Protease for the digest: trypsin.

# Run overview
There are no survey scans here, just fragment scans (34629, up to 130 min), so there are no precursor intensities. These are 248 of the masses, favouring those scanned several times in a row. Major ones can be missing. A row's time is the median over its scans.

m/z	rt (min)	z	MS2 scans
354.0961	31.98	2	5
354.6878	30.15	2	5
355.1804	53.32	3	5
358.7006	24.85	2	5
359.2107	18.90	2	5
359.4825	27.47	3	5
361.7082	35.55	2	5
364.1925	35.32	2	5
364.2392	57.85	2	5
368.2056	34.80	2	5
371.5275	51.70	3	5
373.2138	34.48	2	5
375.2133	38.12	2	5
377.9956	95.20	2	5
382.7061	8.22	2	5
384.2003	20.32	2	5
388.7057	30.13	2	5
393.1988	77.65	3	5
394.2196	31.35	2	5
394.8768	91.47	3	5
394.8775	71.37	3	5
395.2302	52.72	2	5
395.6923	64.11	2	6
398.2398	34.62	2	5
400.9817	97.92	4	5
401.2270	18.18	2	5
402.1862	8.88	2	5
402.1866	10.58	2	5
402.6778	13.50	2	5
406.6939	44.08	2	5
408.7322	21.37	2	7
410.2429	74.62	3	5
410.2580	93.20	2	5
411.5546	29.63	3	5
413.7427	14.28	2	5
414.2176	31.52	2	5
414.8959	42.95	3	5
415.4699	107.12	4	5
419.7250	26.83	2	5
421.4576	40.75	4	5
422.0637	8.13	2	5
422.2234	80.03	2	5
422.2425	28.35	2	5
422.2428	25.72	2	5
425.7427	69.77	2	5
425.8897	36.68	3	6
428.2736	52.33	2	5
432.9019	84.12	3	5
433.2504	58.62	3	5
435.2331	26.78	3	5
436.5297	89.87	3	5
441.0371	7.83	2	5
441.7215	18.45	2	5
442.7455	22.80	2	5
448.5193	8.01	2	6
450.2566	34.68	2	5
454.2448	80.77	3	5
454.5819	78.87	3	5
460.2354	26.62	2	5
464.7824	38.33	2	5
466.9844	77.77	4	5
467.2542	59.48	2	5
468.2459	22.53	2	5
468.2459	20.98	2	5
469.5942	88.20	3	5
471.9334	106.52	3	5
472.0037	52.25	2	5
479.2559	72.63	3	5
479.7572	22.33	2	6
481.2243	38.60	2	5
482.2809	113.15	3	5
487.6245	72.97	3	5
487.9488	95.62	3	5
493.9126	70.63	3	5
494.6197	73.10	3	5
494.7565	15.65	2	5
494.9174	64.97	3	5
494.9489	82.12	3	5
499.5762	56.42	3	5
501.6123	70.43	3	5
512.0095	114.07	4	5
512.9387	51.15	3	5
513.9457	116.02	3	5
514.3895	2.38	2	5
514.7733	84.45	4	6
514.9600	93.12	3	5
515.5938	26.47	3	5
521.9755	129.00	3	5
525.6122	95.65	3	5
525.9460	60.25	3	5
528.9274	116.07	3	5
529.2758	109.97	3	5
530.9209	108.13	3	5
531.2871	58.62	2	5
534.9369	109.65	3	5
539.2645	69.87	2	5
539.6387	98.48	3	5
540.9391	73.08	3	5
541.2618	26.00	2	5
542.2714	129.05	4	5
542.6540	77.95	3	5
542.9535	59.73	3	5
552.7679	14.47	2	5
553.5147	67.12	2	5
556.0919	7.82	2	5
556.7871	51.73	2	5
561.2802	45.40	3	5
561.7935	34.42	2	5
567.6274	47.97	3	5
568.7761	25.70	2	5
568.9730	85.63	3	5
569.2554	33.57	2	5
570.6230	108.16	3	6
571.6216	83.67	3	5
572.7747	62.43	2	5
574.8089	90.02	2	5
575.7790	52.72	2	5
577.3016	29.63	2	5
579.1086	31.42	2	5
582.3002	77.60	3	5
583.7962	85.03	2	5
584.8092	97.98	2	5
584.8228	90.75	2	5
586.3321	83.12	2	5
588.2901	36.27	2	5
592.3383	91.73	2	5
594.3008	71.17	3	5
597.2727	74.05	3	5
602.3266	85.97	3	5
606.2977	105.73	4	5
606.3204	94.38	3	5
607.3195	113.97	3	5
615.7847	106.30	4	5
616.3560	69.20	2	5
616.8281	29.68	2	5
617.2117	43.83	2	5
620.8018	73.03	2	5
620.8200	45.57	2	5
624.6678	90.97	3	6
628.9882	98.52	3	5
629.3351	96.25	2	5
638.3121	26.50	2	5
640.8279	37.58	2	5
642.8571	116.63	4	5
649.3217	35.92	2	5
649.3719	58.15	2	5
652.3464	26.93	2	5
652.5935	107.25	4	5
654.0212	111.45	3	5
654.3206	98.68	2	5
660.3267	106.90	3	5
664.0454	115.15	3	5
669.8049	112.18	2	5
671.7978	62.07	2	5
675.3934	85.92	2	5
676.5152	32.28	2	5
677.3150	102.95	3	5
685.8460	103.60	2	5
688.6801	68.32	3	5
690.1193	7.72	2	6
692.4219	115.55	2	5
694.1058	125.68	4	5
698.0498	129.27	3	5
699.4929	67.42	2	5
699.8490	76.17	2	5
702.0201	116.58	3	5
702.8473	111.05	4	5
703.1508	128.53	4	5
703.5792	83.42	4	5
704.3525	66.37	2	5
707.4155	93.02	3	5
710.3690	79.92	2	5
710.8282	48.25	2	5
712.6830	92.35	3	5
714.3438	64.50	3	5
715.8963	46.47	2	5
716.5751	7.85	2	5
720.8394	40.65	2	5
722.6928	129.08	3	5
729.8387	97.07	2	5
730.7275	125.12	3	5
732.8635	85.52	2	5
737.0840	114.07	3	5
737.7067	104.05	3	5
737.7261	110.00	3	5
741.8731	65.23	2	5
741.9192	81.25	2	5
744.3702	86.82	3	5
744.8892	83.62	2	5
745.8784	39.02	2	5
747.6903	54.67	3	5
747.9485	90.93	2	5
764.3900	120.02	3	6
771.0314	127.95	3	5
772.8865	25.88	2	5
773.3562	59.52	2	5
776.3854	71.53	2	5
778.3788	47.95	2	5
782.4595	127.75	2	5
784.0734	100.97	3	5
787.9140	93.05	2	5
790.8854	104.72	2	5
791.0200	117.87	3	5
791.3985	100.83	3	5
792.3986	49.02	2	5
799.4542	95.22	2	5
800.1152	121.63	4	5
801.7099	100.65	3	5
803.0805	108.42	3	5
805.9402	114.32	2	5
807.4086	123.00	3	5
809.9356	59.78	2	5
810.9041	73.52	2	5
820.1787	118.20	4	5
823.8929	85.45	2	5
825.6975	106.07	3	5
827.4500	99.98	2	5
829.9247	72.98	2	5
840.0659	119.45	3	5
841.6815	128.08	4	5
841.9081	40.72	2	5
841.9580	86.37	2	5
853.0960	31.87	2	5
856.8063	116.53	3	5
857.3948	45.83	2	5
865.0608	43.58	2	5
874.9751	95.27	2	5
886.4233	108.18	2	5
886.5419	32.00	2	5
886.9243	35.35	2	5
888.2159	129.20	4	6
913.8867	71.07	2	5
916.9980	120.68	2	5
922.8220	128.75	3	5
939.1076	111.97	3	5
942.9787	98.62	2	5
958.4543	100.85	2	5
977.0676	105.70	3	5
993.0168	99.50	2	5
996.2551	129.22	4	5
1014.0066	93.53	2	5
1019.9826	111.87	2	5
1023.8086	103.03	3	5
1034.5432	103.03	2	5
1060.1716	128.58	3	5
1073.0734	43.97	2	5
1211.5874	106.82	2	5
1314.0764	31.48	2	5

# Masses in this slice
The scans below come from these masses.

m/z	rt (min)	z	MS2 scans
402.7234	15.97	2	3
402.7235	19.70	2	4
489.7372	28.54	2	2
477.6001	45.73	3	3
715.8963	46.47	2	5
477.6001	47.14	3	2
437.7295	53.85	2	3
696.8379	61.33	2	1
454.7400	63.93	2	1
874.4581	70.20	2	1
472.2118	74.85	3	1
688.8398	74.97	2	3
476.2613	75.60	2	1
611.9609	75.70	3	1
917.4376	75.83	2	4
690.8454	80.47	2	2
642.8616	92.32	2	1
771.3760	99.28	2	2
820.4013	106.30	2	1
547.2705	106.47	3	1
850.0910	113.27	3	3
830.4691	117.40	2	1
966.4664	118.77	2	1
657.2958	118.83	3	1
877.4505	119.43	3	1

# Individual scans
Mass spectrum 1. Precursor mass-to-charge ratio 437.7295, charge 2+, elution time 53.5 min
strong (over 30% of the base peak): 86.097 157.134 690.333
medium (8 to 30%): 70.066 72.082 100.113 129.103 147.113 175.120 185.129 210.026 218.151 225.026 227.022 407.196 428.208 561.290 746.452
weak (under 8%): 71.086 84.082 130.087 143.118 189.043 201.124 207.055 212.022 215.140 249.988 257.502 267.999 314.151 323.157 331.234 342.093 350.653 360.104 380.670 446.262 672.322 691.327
Fragment assignments: 147.11 [y1 +K], 218.15 [y2 +A], 331.23 [y3 +L], 446.26 [y4 +D], 561.29 [y5 +D], 690.33 [y6 +E], 185.13 [b2 +AL], 129.10 [y1-H2O], 130.09 [y1-NH3], 201.12 [y2-NH3], 672.32 [y6-H2O], 157.13 [a2], 342.09 [int EDD-H2O], 360.10 [int EDD], 84.08 [imm K-NH3], 86.10 [imm L/I]
Peptide matches: {"ALEDDLAK": "99%"}

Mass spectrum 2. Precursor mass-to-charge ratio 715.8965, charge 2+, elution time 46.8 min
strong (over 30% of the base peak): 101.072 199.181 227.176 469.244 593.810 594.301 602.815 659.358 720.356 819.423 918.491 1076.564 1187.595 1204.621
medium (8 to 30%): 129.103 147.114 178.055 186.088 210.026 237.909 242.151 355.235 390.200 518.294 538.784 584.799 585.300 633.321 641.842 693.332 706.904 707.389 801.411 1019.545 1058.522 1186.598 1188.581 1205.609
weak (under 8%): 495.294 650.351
Fragment assignments: 147.11 [y1 +K], 390.20 [y3 +NE], 518.29 [y4 +K], 633.32 [y5 +D], 720.36 [y6 +S], 819.42 [y7 +V], 918.49 [y8 +V], 1019.55 [y9 +T], 1076.56 [y10 +G], 538.78 [y10^2], 1204.62 [y11 +Q], 602.82 [y11^2], 659.36 [y12^2 +L], 227.18 [b2 +IL], 355.24 [b3 +Q], 129.10 [y1-H2O], 801.41 [y7-H2O], 1186.60 [y11-H2O], 1187.60 [y11-NH3], 593.81 [y11-H2O^2], 594.30 [y11-NH3^2], 650.35 [y12-H2O^2], 495.29 [b5-H2O], 199.18 [a2], 707.39 [parent-NH3^2], 186.09 [int QG], 242.15 [int LQ], 101.07 [imm Q]
Peptide matches: {"ILQGTVVSDKNEK": "99%"}

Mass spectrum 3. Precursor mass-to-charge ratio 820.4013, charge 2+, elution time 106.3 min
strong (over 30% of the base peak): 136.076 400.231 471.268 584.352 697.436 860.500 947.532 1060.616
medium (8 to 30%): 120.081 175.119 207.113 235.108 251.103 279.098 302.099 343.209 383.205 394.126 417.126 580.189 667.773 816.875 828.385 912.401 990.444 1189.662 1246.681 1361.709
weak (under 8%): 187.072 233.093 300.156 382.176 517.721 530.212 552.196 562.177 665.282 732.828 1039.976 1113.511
Fragment assignments: 175.12 [y1 +R], 400.23 [y3 +PQ], 471.27 [y4 +A], 584.35 [y5 +I], 697.44 [y6 +I], 860.50 [y7 +Y], 947.53 [y8 +S], 1060.62 [y9 +L], 1189.66 [y10 +E], 1246.68 [y11 +G], 1361.71 [y12 +D], 279.10 [b2 +YD], 394.13 [b3 +D], 580.19 [b5 +GE], 383.21 [y3-NH3], 562.18 [b5-H2O], 251.10 [a2], 552.20 [a5], 187.07 [int GE], 300.16 [int GEL], 302.10 [int DGE], 417.13 [int DDGE], 136.08 [imm Y]
Peptide matches: {"YDDGELSYIIAPQR": "99%"}

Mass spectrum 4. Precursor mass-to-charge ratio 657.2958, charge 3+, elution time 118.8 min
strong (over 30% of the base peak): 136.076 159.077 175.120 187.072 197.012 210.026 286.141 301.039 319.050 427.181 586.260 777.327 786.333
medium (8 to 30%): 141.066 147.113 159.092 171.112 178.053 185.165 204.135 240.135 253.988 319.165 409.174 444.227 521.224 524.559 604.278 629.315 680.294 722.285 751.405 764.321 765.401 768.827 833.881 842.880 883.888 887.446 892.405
Fragment assignments: 147.11 [y1 +K], 204.14 [y2 +G], 319.17 [y3 +D], 521.22 [y5 +SD], 680.29 [y12^2], 786.33 [y14^2 +PD], 842.88 [y15^2 +L], 892.41 [y16^2 +V], 187.07 [b2 +GE], 286.14 [b3 +V], 777.33 [y14-H2O^2], 833.88 [y15-H2O^2], 883.89 [y16-NH3^2], 159.08 [a2], 159.09 [imm W]
Peptide matches: {"GEVLPDLAESWTISDDGK with a calcium ion in place of two protons (+37.947 Da) (unlocalised)": "40%"}

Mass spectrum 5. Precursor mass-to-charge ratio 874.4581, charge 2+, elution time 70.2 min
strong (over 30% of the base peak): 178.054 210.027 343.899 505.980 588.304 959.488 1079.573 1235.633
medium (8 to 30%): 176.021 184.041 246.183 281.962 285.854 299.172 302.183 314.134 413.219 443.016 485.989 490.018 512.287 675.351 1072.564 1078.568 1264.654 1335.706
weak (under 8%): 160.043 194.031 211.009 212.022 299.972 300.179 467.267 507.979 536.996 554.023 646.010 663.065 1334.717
Fragment assignments: 588.30 [y6], 959.49 [y10], 1072.56 [y11 +I], 1235.63 [y12 +Y], 1334.72 [y13 +V], 413.22 [b4], 512.29 [b5 +V], 675.35 [b6 +Y]
Peptide matches: {"LGNQVYISGQVPSEAGK isolated at M+1": "90%"}

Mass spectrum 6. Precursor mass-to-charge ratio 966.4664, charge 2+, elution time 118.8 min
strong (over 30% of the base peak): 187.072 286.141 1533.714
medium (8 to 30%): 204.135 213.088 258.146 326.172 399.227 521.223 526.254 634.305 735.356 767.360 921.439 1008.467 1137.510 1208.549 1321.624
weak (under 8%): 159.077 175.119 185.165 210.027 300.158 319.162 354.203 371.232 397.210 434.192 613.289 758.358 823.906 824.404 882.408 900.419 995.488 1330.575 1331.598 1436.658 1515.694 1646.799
Fragment assignments: 204.14 [y2 +GK], 319.16 [y3 +D], 434.19 [y4 +D], 521.22 [y5 +S], 634.31 [y6 +I], 735.36 [y7 +T], 921.44 [y8 +W], 1008.47 [y9 +S], 1137.51 [y10 +E], 1208.55 [y11 +A], 1321.62 [y12 +L], 1436.66 [y13 +D], 1533.71 [y14 +P], 767.36 [y14^2], 1646.80 [y15 +L], 823.91 [y15^2], 187.07 [b2 +GE], 286.14 [b3 +V], 399.23 [b4 +L], 1515.69 [y14-H2O], 758.36 [y14-H2O^2], 159.08 [a2], 258.15 [a3], 371.23 [a4], 213.09 [int PD], 300.16 [int DLA], 326.17 [int LPD], 397.21 [int PDLA], 526.25 [int PDLAE], 613.29 [int PDLAES], 824.40 [y15^2 13C]
Peptide matches: {"GEVLPDLAESWTISDDGK": "99%"}

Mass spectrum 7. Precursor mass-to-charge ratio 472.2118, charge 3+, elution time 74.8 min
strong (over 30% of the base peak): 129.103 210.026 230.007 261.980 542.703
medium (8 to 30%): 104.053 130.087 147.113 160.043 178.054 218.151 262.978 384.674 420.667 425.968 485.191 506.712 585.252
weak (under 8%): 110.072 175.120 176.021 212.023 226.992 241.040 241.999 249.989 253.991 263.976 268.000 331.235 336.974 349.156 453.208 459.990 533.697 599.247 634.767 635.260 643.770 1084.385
Fragment assignments: 147.11 [y1 +K], 218.15 [y2 +A], 331.24 [y3 +I], 453.21 [y12^3], 1084.39 [b10], 129.10 [y1-H2O], 130.09 [y1-NH3], 104.05 [imm M]
Peptide matches: {"GGMILTNDEDIAK + a calcium ion in place of two protons (+37.947 Da) (site open)": "35%", "GGMILTNDEDLAK with a calcium ion in place of two protons (+37.947 Da) (unlocalised)": "5%"}

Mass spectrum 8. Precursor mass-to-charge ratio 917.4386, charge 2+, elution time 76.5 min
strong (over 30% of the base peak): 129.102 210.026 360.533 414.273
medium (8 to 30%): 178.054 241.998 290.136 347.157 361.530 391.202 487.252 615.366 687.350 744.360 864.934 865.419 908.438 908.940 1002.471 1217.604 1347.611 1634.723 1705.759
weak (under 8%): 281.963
Fragment assignments: 290.14 [y3 +PSS], 347.16 [y4 +G], 1002.47 [y10], 1347.61 [y13 +MVD], 1634.72 [y16 +ASE], 1705.76 [y17 +A], 487.25 [b5], 744.36 [b14^2], 908.44 [parent-H2O^2], 908.94 [parent-NH3^2]
Peptide matches: {"KAASEMVDRVGLDDGPSS": "90%"}

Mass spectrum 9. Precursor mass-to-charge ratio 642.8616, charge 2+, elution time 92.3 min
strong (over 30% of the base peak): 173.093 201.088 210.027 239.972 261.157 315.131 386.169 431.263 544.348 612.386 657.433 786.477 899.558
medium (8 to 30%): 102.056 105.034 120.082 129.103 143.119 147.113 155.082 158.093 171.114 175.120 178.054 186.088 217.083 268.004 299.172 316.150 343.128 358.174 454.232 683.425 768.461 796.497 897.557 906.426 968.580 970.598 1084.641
Fragment assignments: 147.11 [y1 +K], 261.16 [y2 +N], 431.26 [y4 +GI], 544.35 [y5 +I], 657.43 [y6 +L], 786.48 [y7 +E], 899.56 [y8 +I], 970.60 [y9 +A], 1084.64 [y10 +N], 201.09 [b2 +AE], 315.13 [b3 +N], 386.17 [b4 +A], 129.10 [y1-H2O], 768.46 [y7-H2O], 173.09 [a2], 358.17 [a4], 143.12 [int IG-CO], 158.09 [int NA-CO], 171.11 [int IG], 186.09 [int NA], 299.17 [int NAI], 102.06 [imm E]
Peptide matches: {"AENAIELIGINK": "99%"}

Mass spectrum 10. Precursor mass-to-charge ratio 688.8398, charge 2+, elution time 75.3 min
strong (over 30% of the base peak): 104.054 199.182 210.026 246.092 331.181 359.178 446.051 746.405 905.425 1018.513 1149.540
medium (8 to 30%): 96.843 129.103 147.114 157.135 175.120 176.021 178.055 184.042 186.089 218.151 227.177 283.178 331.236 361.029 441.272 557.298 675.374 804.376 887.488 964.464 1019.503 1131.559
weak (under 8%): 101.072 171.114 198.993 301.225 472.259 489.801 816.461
Fragment assignments: 147.11 [y1 +K], 218.15 [y2 +A], 331.24 [y3 +L], 804.38 [y7], 905.43 [y8 +T], 1018.51 [y9 +L], 246.09 [b3 +GGM], 359.18 [b4 +I], 472.26 [b5 +L], 129.10 [y1-H2O], 557.30 [y5-H2O], 331.18 [a4], 199.18 [int IL-CO], 227.18 [int IL], 104.05 [imm M]
Peptide matches: {"GGMILTNDEDLAK": "50%", "GGMILTNDEDIAK": "50%"}

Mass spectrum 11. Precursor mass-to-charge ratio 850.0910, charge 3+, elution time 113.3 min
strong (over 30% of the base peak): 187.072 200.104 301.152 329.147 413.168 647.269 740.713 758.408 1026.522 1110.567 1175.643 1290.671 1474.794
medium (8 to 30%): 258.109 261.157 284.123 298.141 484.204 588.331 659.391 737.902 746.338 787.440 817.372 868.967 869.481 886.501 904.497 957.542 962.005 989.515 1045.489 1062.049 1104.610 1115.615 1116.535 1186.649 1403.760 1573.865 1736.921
Fragment assignments: 261.16 [y2 +NK], 758.41 [y7], 886.50 [y8 +K], 957.54 [y9 +A], 1104.61 [y10 +F], 1175.64 [y11 +A], 588.33 [y11^2], 1290.67 [y12 +D], 1403.76 [y13 +I], 1474.79 [y14 +A], 737.90 [y14^2], 1573.87 [y15 +V], 787.44 [y15^2], 1736.92 [y16 +Y], 868.97 [y16^2], 962.01 [y18^2 +DA], 1026.52 [y19^2 +E], 1062.05 [y20^2 +A], 1110.57 [y21^2 +P], 200.10 [b3 +AAG], 329.15 [b4 +E], 869.48 [y8-NH3], 301.15 [a4], 187.07 [int GE], 258.11 [int AGE], 284.12 [int GEP], 298.14 [int EPA], 413.17 [int PAED], 484.20 [int PAEDA], 647.27 [int PAEDAY]
Peptide matches: {"AAGEPAEDAYVAIDAFAKPGTELNK": "99%"}

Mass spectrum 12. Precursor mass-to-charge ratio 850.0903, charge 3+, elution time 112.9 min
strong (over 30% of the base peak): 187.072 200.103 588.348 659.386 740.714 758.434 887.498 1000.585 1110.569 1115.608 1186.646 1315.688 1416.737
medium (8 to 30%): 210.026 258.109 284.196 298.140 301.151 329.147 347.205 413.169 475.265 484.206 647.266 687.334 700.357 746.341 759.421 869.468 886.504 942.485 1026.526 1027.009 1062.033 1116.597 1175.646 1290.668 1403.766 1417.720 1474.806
The same precursor as scan 11 and at about the same time. Recurring here: that scan's y8, y11, y12, y13, y14, y19^2, y20^2 and y21^2.
Fragment assignments: 886.50 [y8], 1175.65 [y11 +AFA], 1290.67 [y12 +D], 1403.77 [y13 +I], 1474.81 [y14 +A], 1026.53 [y19^2], 1062.03 [y20^2 +A], 1110.57 [y21^2 +P], 200.10 [b3 +AAG], 329.15 [b4 +E], 869.47 [y8-NH3], 301.15 [a4], 258.11 [int AGE], 298.14 [int EPA], 413.17 [int PAED], 484.21 [int PAEDA]
Peptide matches: {"AAGEPAEDAYVAIDAFAKPGTELNK": "90%"}
Another precursor seems to contribute: VALTEADLEVALQTAR/2 at m/z 850.47, with 284.20 [b3], 347.21 [y3], 475.27 [y4], 588.35 [y5], 659.39 [y6], 700.36 [b7], 887.50 [y8], 942.49 [b9], 1000.59 [y9], 1115.61 [y10], 1186.65 [y11], 1315.69 [y12], 1416.74 [y13]

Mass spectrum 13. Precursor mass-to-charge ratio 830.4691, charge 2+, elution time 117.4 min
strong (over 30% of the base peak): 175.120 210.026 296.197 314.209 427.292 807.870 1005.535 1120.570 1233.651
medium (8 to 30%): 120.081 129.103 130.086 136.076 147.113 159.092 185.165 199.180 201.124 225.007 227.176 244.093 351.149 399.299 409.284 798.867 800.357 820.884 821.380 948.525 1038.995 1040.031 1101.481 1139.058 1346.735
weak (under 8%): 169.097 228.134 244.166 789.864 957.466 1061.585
Fragment assignments: 175.12 [y1 +R], 948.53 [y8], 1005.54 [y9 +G], 1120.57 [y10 +D], 1233.65 [y11 +I], 1346.74 [y12 +L], 201.12 [b2 +IS], 314.21 [b3 +I], 427.29 [b4 +L], 296.20 [b3-H2O], 409.28 [b4-H2O], 399.30 [a4], 199.18 [int IL-CO], 227.18 [int IL], 136.08 [imm Y]
Peptide matches: {"ISILIDGPYTELAVR": "99%"}

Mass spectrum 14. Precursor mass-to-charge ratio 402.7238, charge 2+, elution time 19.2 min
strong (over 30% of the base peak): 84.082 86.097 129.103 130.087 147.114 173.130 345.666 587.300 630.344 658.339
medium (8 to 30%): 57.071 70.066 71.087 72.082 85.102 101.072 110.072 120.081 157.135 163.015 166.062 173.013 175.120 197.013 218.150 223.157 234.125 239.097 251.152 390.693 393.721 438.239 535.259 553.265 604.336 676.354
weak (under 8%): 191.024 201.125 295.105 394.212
Fragment assignments: 147.11 [y1 +K], 218.15 [y2 +A], 535.26 [y5 +EMG], 587.30 [b5], 658.34 [b6 +A], 129.10 [y1-H2O], 130.09 [y1-NH3], 201.13 [y2-NH3], 630.34 [a6], 393.72 [parent-H2O^2], 394.21 [parent-NH3^2], 84.08 [imm K-NH3], 86.10 [imm L/I]
Peptide matches: {"IREMGAK": "95%"}

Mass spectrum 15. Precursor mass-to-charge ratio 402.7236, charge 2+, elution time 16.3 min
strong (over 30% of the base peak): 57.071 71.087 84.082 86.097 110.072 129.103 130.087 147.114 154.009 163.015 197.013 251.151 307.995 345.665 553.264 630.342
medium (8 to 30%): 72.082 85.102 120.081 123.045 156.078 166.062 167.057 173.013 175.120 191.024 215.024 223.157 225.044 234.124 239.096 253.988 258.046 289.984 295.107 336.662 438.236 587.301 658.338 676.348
Same precursor as scan 14, but 3 min earlier. Shared peaks include scan 14's b5, b6 and y1.
Fragment assignments: 147.11 [y1 +K], 587.30 [b5], 658.34 [b6 +A], 129.10 [y1-H2O], 130.09 [y1-NH3], 630.34 [a6], 84.08 [imm K-NH3], 86.10 [imm L/I]
Peptide matches: {"IREMGAK": "85%"}

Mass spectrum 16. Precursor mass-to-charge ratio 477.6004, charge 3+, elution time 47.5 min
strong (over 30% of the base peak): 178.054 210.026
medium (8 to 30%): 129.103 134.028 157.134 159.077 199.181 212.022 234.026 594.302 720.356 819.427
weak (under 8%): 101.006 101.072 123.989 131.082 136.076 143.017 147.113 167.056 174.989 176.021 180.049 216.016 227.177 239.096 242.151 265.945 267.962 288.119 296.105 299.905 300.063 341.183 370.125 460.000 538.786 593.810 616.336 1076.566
The same neutral mass as scan 2, in a different charge state. The peaks in common include that scan's b2, y1, y6, y7, y10 and y10^2.
Fragment assignments: 147.11 [y1 +K], 720.36 [y6], 819.43 [y7 +V], 1076.57 [y10 +GTV], 538.79 [y10^2], 227.18 [b2 +IL], 129.10 [y1-H2O], 593.81 [y11-H2O^2], 594.30 [y11-NH3^2], 199.18 [a2], 101.07 [imm Q]
Peptide matches: {"ILQGTVVSDKNEK": "90%"}

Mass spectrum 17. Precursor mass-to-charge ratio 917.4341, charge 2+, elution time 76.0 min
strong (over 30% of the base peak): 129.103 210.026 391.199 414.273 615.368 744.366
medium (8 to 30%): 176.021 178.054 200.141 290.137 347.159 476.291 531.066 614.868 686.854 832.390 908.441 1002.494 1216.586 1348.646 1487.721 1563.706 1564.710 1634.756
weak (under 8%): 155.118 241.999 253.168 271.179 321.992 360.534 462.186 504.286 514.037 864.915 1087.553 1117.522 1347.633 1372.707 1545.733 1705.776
Same precursor as scan 8 and at about the same time. Recurring here: that scan's b14^2, y3, y4, y10, y13, y16 and y17.
Fragment assignments: 290.14 [y3 +PSS], 347.16 [y4 +G], 462.19 [y5 +D], 1002.49 [y10], 1117.52 [y11 +D], 1216.59 [y12 +V], 1347.63 [y13 +M], 1563.71 [y15 +SE], 1634.76 [y16 +A], 1705.78 [y17 +A], 200.14 [b2 +KA], 271.18 [b3 +A], 832.39 [b8], 1087.55 [b10 +RV], 1372.71 [b13 +GLD], 686.85 [b13^2], 1487.72 [b14 +D], 744.37 [b14^2], 864.92 [b17^2 +GPS], 253.17 [b3-H2O], 908.44 [parent-H2O^2], 1348.65 [y13 13C], 1564.71 [y15 13C]
Peptide matches: {"KAASEMVDRVGLDDGPSS": "99%"}

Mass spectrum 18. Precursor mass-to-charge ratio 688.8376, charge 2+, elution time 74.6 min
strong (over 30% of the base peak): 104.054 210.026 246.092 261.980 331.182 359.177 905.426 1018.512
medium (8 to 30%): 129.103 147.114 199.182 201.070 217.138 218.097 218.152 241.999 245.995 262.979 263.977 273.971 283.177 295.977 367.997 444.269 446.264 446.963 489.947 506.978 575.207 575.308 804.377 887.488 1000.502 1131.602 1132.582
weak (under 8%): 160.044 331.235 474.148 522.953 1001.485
Fragment assignments: 147.11 [y1 +K], 218.15 [y2 +A], 331.24 [y3 +L], 446.26 [y4 +D], 575.31 [y5 +E], 804.38 [y7 +ND], 905.43 [y8 +T], 1018.51 [y9 +L], 1131.60 [y10 +I], 246.09 [b3 +GGM], 359.18 [b4 +I], 129.10 [y1-H2O], 1000.50 [y9-H2O], 1001.49 [y9-NH3], 218.10 [a3], 331.18 [a4], 474.15 [int NDED], 104.05 [imm M]
Peptide matches: {"GGMILTNDEDLAK": "50%", "GGMILTNDEDIAK": "50%"}

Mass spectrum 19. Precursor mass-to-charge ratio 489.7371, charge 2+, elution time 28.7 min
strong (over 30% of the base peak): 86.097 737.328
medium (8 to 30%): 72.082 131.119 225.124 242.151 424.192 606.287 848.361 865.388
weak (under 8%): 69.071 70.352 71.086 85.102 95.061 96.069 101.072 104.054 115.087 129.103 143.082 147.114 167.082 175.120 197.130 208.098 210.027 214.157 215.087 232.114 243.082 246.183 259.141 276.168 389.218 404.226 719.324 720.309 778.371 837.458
Fragment assignments: 175.12 [y1 +R], 276.17 [y2 +T], 404.23 [y3 +Q], 606.29 [y5 +DS], 737.33 [y6 +M], 865.39 [y7 +Q], 242.15 [b2 +IQ], 259.14 [y2-NH3], 719.32 [y6-H2O], 848.36 [y7-NH3], 424.19 [y7-H2O^2], 225.12 [b2-NH3], 214.16 [a2], 86.10 [imm L/I], 101.07 [imm Q], 104.05 [imm M]
Peptide matches: {"IQMDSQTR": "99%"}

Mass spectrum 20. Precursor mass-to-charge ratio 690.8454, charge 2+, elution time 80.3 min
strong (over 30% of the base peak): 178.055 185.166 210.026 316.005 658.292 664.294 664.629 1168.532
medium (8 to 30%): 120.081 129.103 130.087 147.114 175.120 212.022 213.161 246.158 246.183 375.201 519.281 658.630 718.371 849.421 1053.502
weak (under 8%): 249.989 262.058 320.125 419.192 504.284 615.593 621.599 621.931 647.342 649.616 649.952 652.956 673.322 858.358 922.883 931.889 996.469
Fragment assignments: 147.11 [y1 +K], 246.18 [y2 +V], 519.28 [y5 +TGD], 647.34 [y6 +Q], 718.37 [y7 +A], 849.42 [y8 +M], 996.47 [y9 +F], 1053.50 [y10 +G], 1168.53 [y11 +D], 213.16 [b2 +VI], 129.10 [y1-H2O], 130.09 [y1-NH3], 185.17 [a2], 320.13 [int DGF], 120.08 [imm F]
Peptide matches: {"VIDGFMAQTGDVK": "99%"}

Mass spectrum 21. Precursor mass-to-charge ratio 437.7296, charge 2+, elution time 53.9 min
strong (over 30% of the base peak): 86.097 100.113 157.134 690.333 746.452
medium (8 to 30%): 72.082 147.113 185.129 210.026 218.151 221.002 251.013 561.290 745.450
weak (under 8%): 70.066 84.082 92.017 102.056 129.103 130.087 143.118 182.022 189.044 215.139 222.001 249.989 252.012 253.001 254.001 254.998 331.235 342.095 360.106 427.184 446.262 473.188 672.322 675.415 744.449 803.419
The same precursor as scan 1 and at about the same time. The peaks in common include scan 1's b2, y1, y2, y3, y4, y5 and y6.
Fragment assignments: 147.11 [y1 +K], 218.15 [y2 +A], 331.24 [y3 +L], 446.26 [y4 +D], 561.29 [y5 +D], 690.33 [y6 +E], 803.42 [y7 +L], 185.13 [b2 +AL], 129.10 [y1-H2O], 130.09 [y1-NH3], 672.32 [y6-H2O], 157.13 [a2], 342.10 [int EDD-H2O], 360.11 [int EDD], 473.19 [int LEDD], 84.08 [imm K-NH3], 86.10 [imm L/I], 102.06 [imm E]
Peptide matches: {"ALEDDLAK": "99%"}

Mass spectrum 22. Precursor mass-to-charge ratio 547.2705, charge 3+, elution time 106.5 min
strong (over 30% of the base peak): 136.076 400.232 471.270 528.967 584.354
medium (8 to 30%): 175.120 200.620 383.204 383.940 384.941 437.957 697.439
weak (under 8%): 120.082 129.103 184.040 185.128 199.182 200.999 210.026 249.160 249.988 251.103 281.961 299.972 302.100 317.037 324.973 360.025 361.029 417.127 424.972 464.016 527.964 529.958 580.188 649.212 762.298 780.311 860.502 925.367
Same neutral mass as scan 3, at another charge and at about the same time. Shared peaks include that scan's b5, y1, y3, y4, y5, y6 and y7.
Fragment assignments: 175.12 [y1 +R], 400.23 [y3 +PQ], 200.62 [y3^2], 471.27 [y4 +A], 584.35 [y5 +I], 697.44 [y6 +I], 860.50 [y7 +Y], 580.19 [b5], 780.31 [b7 +LS], 383.20 [y3-NH3], 762.30 [b7-H2O], 925.37 [b8-H2O], 251.10 [a2], 185.13 [int IA], 302.10 [int DGE], 417.13 [int DDGE], 136.08 [imm Y]
Peptide matches: {"YDDGELSYIIAPQR": "99%"}

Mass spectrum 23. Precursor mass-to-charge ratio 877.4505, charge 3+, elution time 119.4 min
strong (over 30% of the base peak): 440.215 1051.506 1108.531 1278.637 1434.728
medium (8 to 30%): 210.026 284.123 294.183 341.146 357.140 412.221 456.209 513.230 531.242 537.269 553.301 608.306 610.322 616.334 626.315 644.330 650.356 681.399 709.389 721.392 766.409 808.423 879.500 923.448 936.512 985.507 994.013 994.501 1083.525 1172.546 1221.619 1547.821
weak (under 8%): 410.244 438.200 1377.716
Fragment assignments: 294.18 [y2 +FK], 537.27 [y4 +NE], 650.36 [y5 +I], 721.39 [y6 +A], 808.42 [y7 +S], 923.45 [y8 +D], 994.50 [y9 +A], 1051.51 [y10 +G], 1108.53 [y11 +G], 1221.62 [y12 +I], 1278.64 [y13 +G], 1377.72 [y14 +V], 1434.73 [y15 +G], 1547.82 [y16 +I], 994.01 [y21^2], 531.24 [b6], 644.33 [b7 +I], 1083.53 [b12], 985.51 [y21-NH3^2], 357.14 [b4-H2O], 456.21 [b5-H2O], 513.23 [b6-H2O], 626.32 [b7-H2O], 616.33 [a7], 284.12 [int PAD], 341.15 [int PADG], 440.22 [int PADGV], 553.30 [int PADGVI]
Peptide matches: {"ASESVGIPADGVIGVGIGGADSAINEFK": "99%"}

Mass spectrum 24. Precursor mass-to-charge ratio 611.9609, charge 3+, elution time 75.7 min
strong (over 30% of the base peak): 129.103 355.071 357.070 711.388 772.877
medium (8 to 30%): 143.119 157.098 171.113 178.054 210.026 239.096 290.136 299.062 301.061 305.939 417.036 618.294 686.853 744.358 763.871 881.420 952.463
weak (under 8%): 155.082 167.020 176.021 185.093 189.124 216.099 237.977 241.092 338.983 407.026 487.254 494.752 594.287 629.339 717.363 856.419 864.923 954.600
The same neutral mass as scan 8, in a different charge state. The peaks in common include scan 8's b5, b14^2 and y3.
Fragment assignments: 290.14 [y3 +PSS], 487.25 [b5], 618.29 [b6 +M], 717.36 [b7 +V], 494.75 [b9^2 +DR], 629.34 [b12^2 +VGL], 686.85 [b13^2 +D], 744.36 [b14^2 +D], 772.88 [b15^2 +G], 864.92 [b17^2 +PS], 763.87 [b15-H2O^2]
Peptide matches: {"KAASEMVDRVGLDDGPSS": "99%"}

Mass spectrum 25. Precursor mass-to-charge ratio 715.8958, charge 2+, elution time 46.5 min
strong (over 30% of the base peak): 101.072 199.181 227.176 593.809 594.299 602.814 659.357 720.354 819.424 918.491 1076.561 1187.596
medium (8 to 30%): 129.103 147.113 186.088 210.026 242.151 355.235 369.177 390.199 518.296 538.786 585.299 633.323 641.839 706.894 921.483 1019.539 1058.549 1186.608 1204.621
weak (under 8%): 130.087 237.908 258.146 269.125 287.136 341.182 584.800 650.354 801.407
The same precursor as scan 2 and at about the same time. Shared peaks include scan 2's y7, y8, y9, y10, y10^2, y11, y11^2 and y12^2.
Fragment assignments: 147.11 [y1 +K], 390.20 [y3 +NE], 518.30 [y4 +K], 633.32 [y5 +D], 720.35 [y6 +S], 819.42 [y7 +V], 918.49 [y8 +V], 1019.54 [y9 +T], 1076.56 [y10 +G], 538.79 [y10^2], 1204.62 [y11 +Q], 602.81 [y11^2], 659.36 [y12^2 +L], 227.18 [b2 +IL], 355.24 [b3 +Q], 129.10 [y1-H2O], 130.09 [y1-NH3], 258.15 [y2-H2O], 801.41 [y7-H2O], 1058.55 [y10-H2O], 1186.61 [y11-H2O], 1187.60 [y11-NH3], 593.81 [y11-H2O^2], 594.30 [y11-NH3^2], 650.35 [y12-H2O^2], 199.18 [a2], 706.89 [parent-H2O^2], 186.09 [int QG], 242.15 [int LQ], 269.13 [int QGT-H2O], 287.14 [int QGT], 101.07 [imm Q]
Peptide matches: {"ILQGTVVSDKNEK": "99%"}

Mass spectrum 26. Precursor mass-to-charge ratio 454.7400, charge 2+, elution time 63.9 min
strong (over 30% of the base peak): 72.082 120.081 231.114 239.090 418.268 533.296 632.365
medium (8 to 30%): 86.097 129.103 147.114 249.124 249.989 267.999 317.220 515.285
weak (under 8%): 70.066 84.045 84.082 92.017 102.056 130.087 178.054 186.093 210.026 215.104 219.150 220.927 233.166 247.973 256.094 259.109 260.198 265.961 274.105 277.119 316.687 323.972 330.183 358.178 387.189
Fragment assignments: 147.11 [y1 +K], 260.20 [y2 +L], 317.22 [y3 +G], 418.27 [y4 +T], 533.30 [y5 +D], 632.37 [y6 +V], 316.69 [y6^2], 277.12 [b2 +EF], 129.10 [y1-H2O], 130.09 [y1-NH3], 515.29 [y5-H2O], 259.11 [b2-H2O], 358.18 [b3-H2O], 102.06 [a1], 249.12 [a2], 215.10 [int VD], 256.09 [int DTG-H2O], 274.11 [int DTG], 387.19 [int DTGL], 72.08 [imm V], 84.05 [imm E-H2O], 84.08 [imm K-NH3], 86.10 [imm L/I], 120.08 [imm F]
Peptide matches: {"EFVDTGLK": "99%"}

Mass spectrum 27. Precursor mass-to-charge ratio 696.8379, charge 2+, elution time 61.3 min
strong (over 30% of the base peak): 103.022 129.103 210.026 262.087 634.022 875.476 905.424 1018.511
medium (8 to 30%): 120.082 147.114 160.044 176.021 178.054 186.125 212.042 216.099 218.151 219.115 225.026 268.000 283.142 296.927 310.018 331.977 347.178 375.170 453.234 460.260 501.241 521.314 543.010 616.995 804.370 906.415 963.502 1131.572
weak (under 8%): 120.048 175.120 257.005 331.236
Fragment assignments: 147.11 [y1 +K], 218.15 [y2 +A], 331.24 [y3 +L], 804.37 [y7], 905.42 [y8 +T], 1018.51 [y9 +L], 262.09 [b3 +GGM[Oxidation]], 375.17 [b4 +I], 129.10 [y1-H2O], 501.24 [y9-NH3^2], 347.18 [a4]
Peptide matches: {"GGM[Oxidation]ILTNDEDLAK": "50%", "GGM[Oxidation]ILTNDEDIAK": "50%"}

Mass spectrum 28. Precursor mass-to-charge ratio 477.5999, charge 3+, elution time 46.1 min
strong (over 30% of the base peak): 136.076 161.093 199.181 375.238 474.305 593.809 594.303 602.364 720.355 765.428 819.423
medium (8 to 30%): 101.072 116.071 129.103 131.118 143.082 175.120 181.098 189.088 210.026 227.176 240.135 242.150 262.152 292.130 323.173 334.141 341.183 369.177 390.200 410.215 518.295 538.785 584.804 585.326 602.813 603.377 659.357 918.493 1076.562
Same neutral mass as scan 2, in a different charge state. Shared peaks include that scan's y4, y6, y7, y8, y10, y10^2, y11^2 and y12^2.
Fragment assignments: 390.20 [y3 +NEK], 518.30 [y4 +K], 720.36 [y6 +SD], 819.42 [y7 +V], 410.22 [y7^2], 918.49 [y8 +V], 1076.56 [y10 +GT], 538.79 [y10^2], 602.81 [y11^2 +Q], 659.36 [y12^2 +L], 227.18 [b2 +IL], 129.10 [y1-H2O], 593.81 [y11-H2O^2], 594.30 [y11-NH3^2], 199.18 [a2], 101.07 [imm Q]
Peptide matches: {"ILQGTVVSDKNEK": "99%"}

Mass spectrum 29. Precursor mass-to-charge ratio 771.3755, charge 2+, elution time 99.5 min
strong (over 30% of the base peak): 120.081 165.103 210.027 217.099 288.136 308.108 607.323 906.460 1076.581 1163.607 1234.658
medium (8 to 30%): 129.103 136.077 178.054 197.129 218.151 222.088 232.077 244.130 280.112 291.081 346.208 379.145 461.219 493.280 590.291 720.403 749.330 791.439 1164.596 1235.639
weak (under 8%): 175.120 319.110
Fragment assignments: 218.15 [y2 +AK], 346.21 [y4 +GA], 493.28 [y5 +F], 607.32 [y6 +N], 720.40 [y7 +I], 791.44 [y8 +A], 906.46 [y9 +D], 1076.58 [y11 +GL], 1163.61 [y12 +S], 1234.66 [y13 +A], 308.11 [b2 +FC[Carbamidomethyl]], 379.15 [b3 +A], 129.10 [y1-H2O], 590.29 [y6-NH3], 280.11 [a2], 232.08 [int C[Carbamidomethyl]A], 319.11 [int C[Carbamidomethyl]AS], 120.08 [imm F]
Peptide matches: {"FC[Carbamidomethyl]ASGLDAINFGAAK": "99%"}

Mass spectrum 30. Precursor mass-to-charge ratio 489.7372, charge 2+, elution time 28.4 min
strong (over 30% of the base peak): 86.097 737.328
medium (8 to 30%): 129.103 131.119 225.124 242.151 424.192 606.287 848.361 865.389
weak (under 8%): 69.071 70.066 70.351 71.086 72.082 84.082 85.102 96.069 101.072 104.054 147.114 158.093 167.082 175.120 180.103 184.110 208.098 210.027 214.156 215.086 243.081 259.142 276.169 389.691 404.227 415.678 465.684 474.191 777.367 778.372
The same precursor as scan 19 and at about the same time. Shared peaks include that scan's b2, y1, y2, y3, y5, y6 and y7.
Fragment assignments: 175.12 [y1 +R], 276.17 [y2 +T], 404.23 [y3 +Q], 606.29 [y5 +DS], 737.33 [y6 +M], 865.39 [y7 +Q], 242.15 [b2 +IQ], 158.09 [y1-NH3], 259.14 [y2-NH3], 848.36 [y7-NH3], 424.19 [y7-H2O^2], 225.12 [b2-NH3], 214.16 [a2], 86.10 [imm L/I], 101.07 [imm Q], 104.05 [imm M]
Peptide matches: {"IQMDSQTR": "99%"}

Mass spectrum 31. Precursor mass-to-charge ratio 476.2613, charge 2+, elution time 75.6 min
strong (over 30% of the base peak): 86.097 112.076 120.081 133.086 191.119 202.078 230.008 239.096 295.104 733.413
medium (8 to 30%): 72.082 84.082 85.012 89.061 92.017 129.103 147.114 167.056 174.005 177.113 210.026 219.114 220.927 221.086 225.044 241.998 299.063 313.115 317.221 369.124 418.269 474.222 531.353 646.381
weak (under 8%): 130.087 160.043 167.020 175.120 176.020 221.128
Fragment assignments: 147.11 [y1 +K], 317.22 [y3 +GI], 418.27 [y4 +T], 531.35 [y5 +I], 646.38 [y6 +D], 733.41 [y7 +S], 219.11 [b2 +AF], 129.10 [y1-H2O], 130.09 [y1-NH3], 191.12 [a2], 84.08 [imm K-NH3], 86.10 [imm L/I], 120.08 [imm F]
Peptide matches: {"AFSDITGIK": "90%", "AFSDLTGLK": "10%"}

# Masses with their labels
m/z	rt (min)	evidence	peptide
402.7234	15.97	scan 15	IREMGAK
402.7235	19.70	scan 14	IREMGAK
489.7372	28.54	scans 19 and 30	IQMDSQTR
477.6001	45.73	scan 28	ILQGTVVSDKNEK
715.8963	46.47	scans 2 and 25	ILQGTVVSDKNEK
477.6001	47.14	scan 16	ILQGTVVSDKNEK
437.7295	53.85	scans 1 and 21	ALEDDLAK
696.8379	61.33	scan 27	GGM[Oxidation]ILTNDEDLAK (I or L uncertain)
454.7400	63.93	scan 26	EFVDTGLK
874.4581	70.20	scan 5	LGNQVYISGQVPSEAGK isolated at M+1
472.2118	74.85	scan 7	GGMILTNDEDIAK with a calcium ion in place of two protons (+37.947 Da) (unlocalised) (only a guess)
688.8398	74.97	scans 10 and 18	GGMILTNDEDLAK (I or L uncertain)
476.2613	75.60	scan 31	AFSDITGIK
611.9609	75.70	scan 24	KAASEMVDRVGLDDGPSS
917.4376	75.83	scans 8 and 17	KAASEMVDRVGLDDGPSS
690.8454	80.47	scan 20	VIDGFMAQTGDVK
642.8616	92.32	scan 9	AENAIELIGINK
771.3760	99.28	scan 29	FC[Carbamidomethyl]ASGLDAINFGAAK
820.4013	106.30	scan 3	YDDGELSYIIAPQR
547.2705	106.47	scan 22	YDDGELSYIIAPQR
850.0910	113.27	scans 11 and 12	AAGEPAEDAYVAIDAFAKPGTELNK
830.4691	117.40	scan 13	ISILIDGPYTELAVR
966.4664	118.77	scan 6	GEVLPDLAESWTISDDGK
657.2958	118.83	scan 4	GEVLPDLAESWTISDDGK with a calcium ion in place of two protons (+37.947 Da); the site is not settled (only a guess)
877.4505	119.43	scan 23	ASESVGIPADGVIGVGIGGADSAINEFK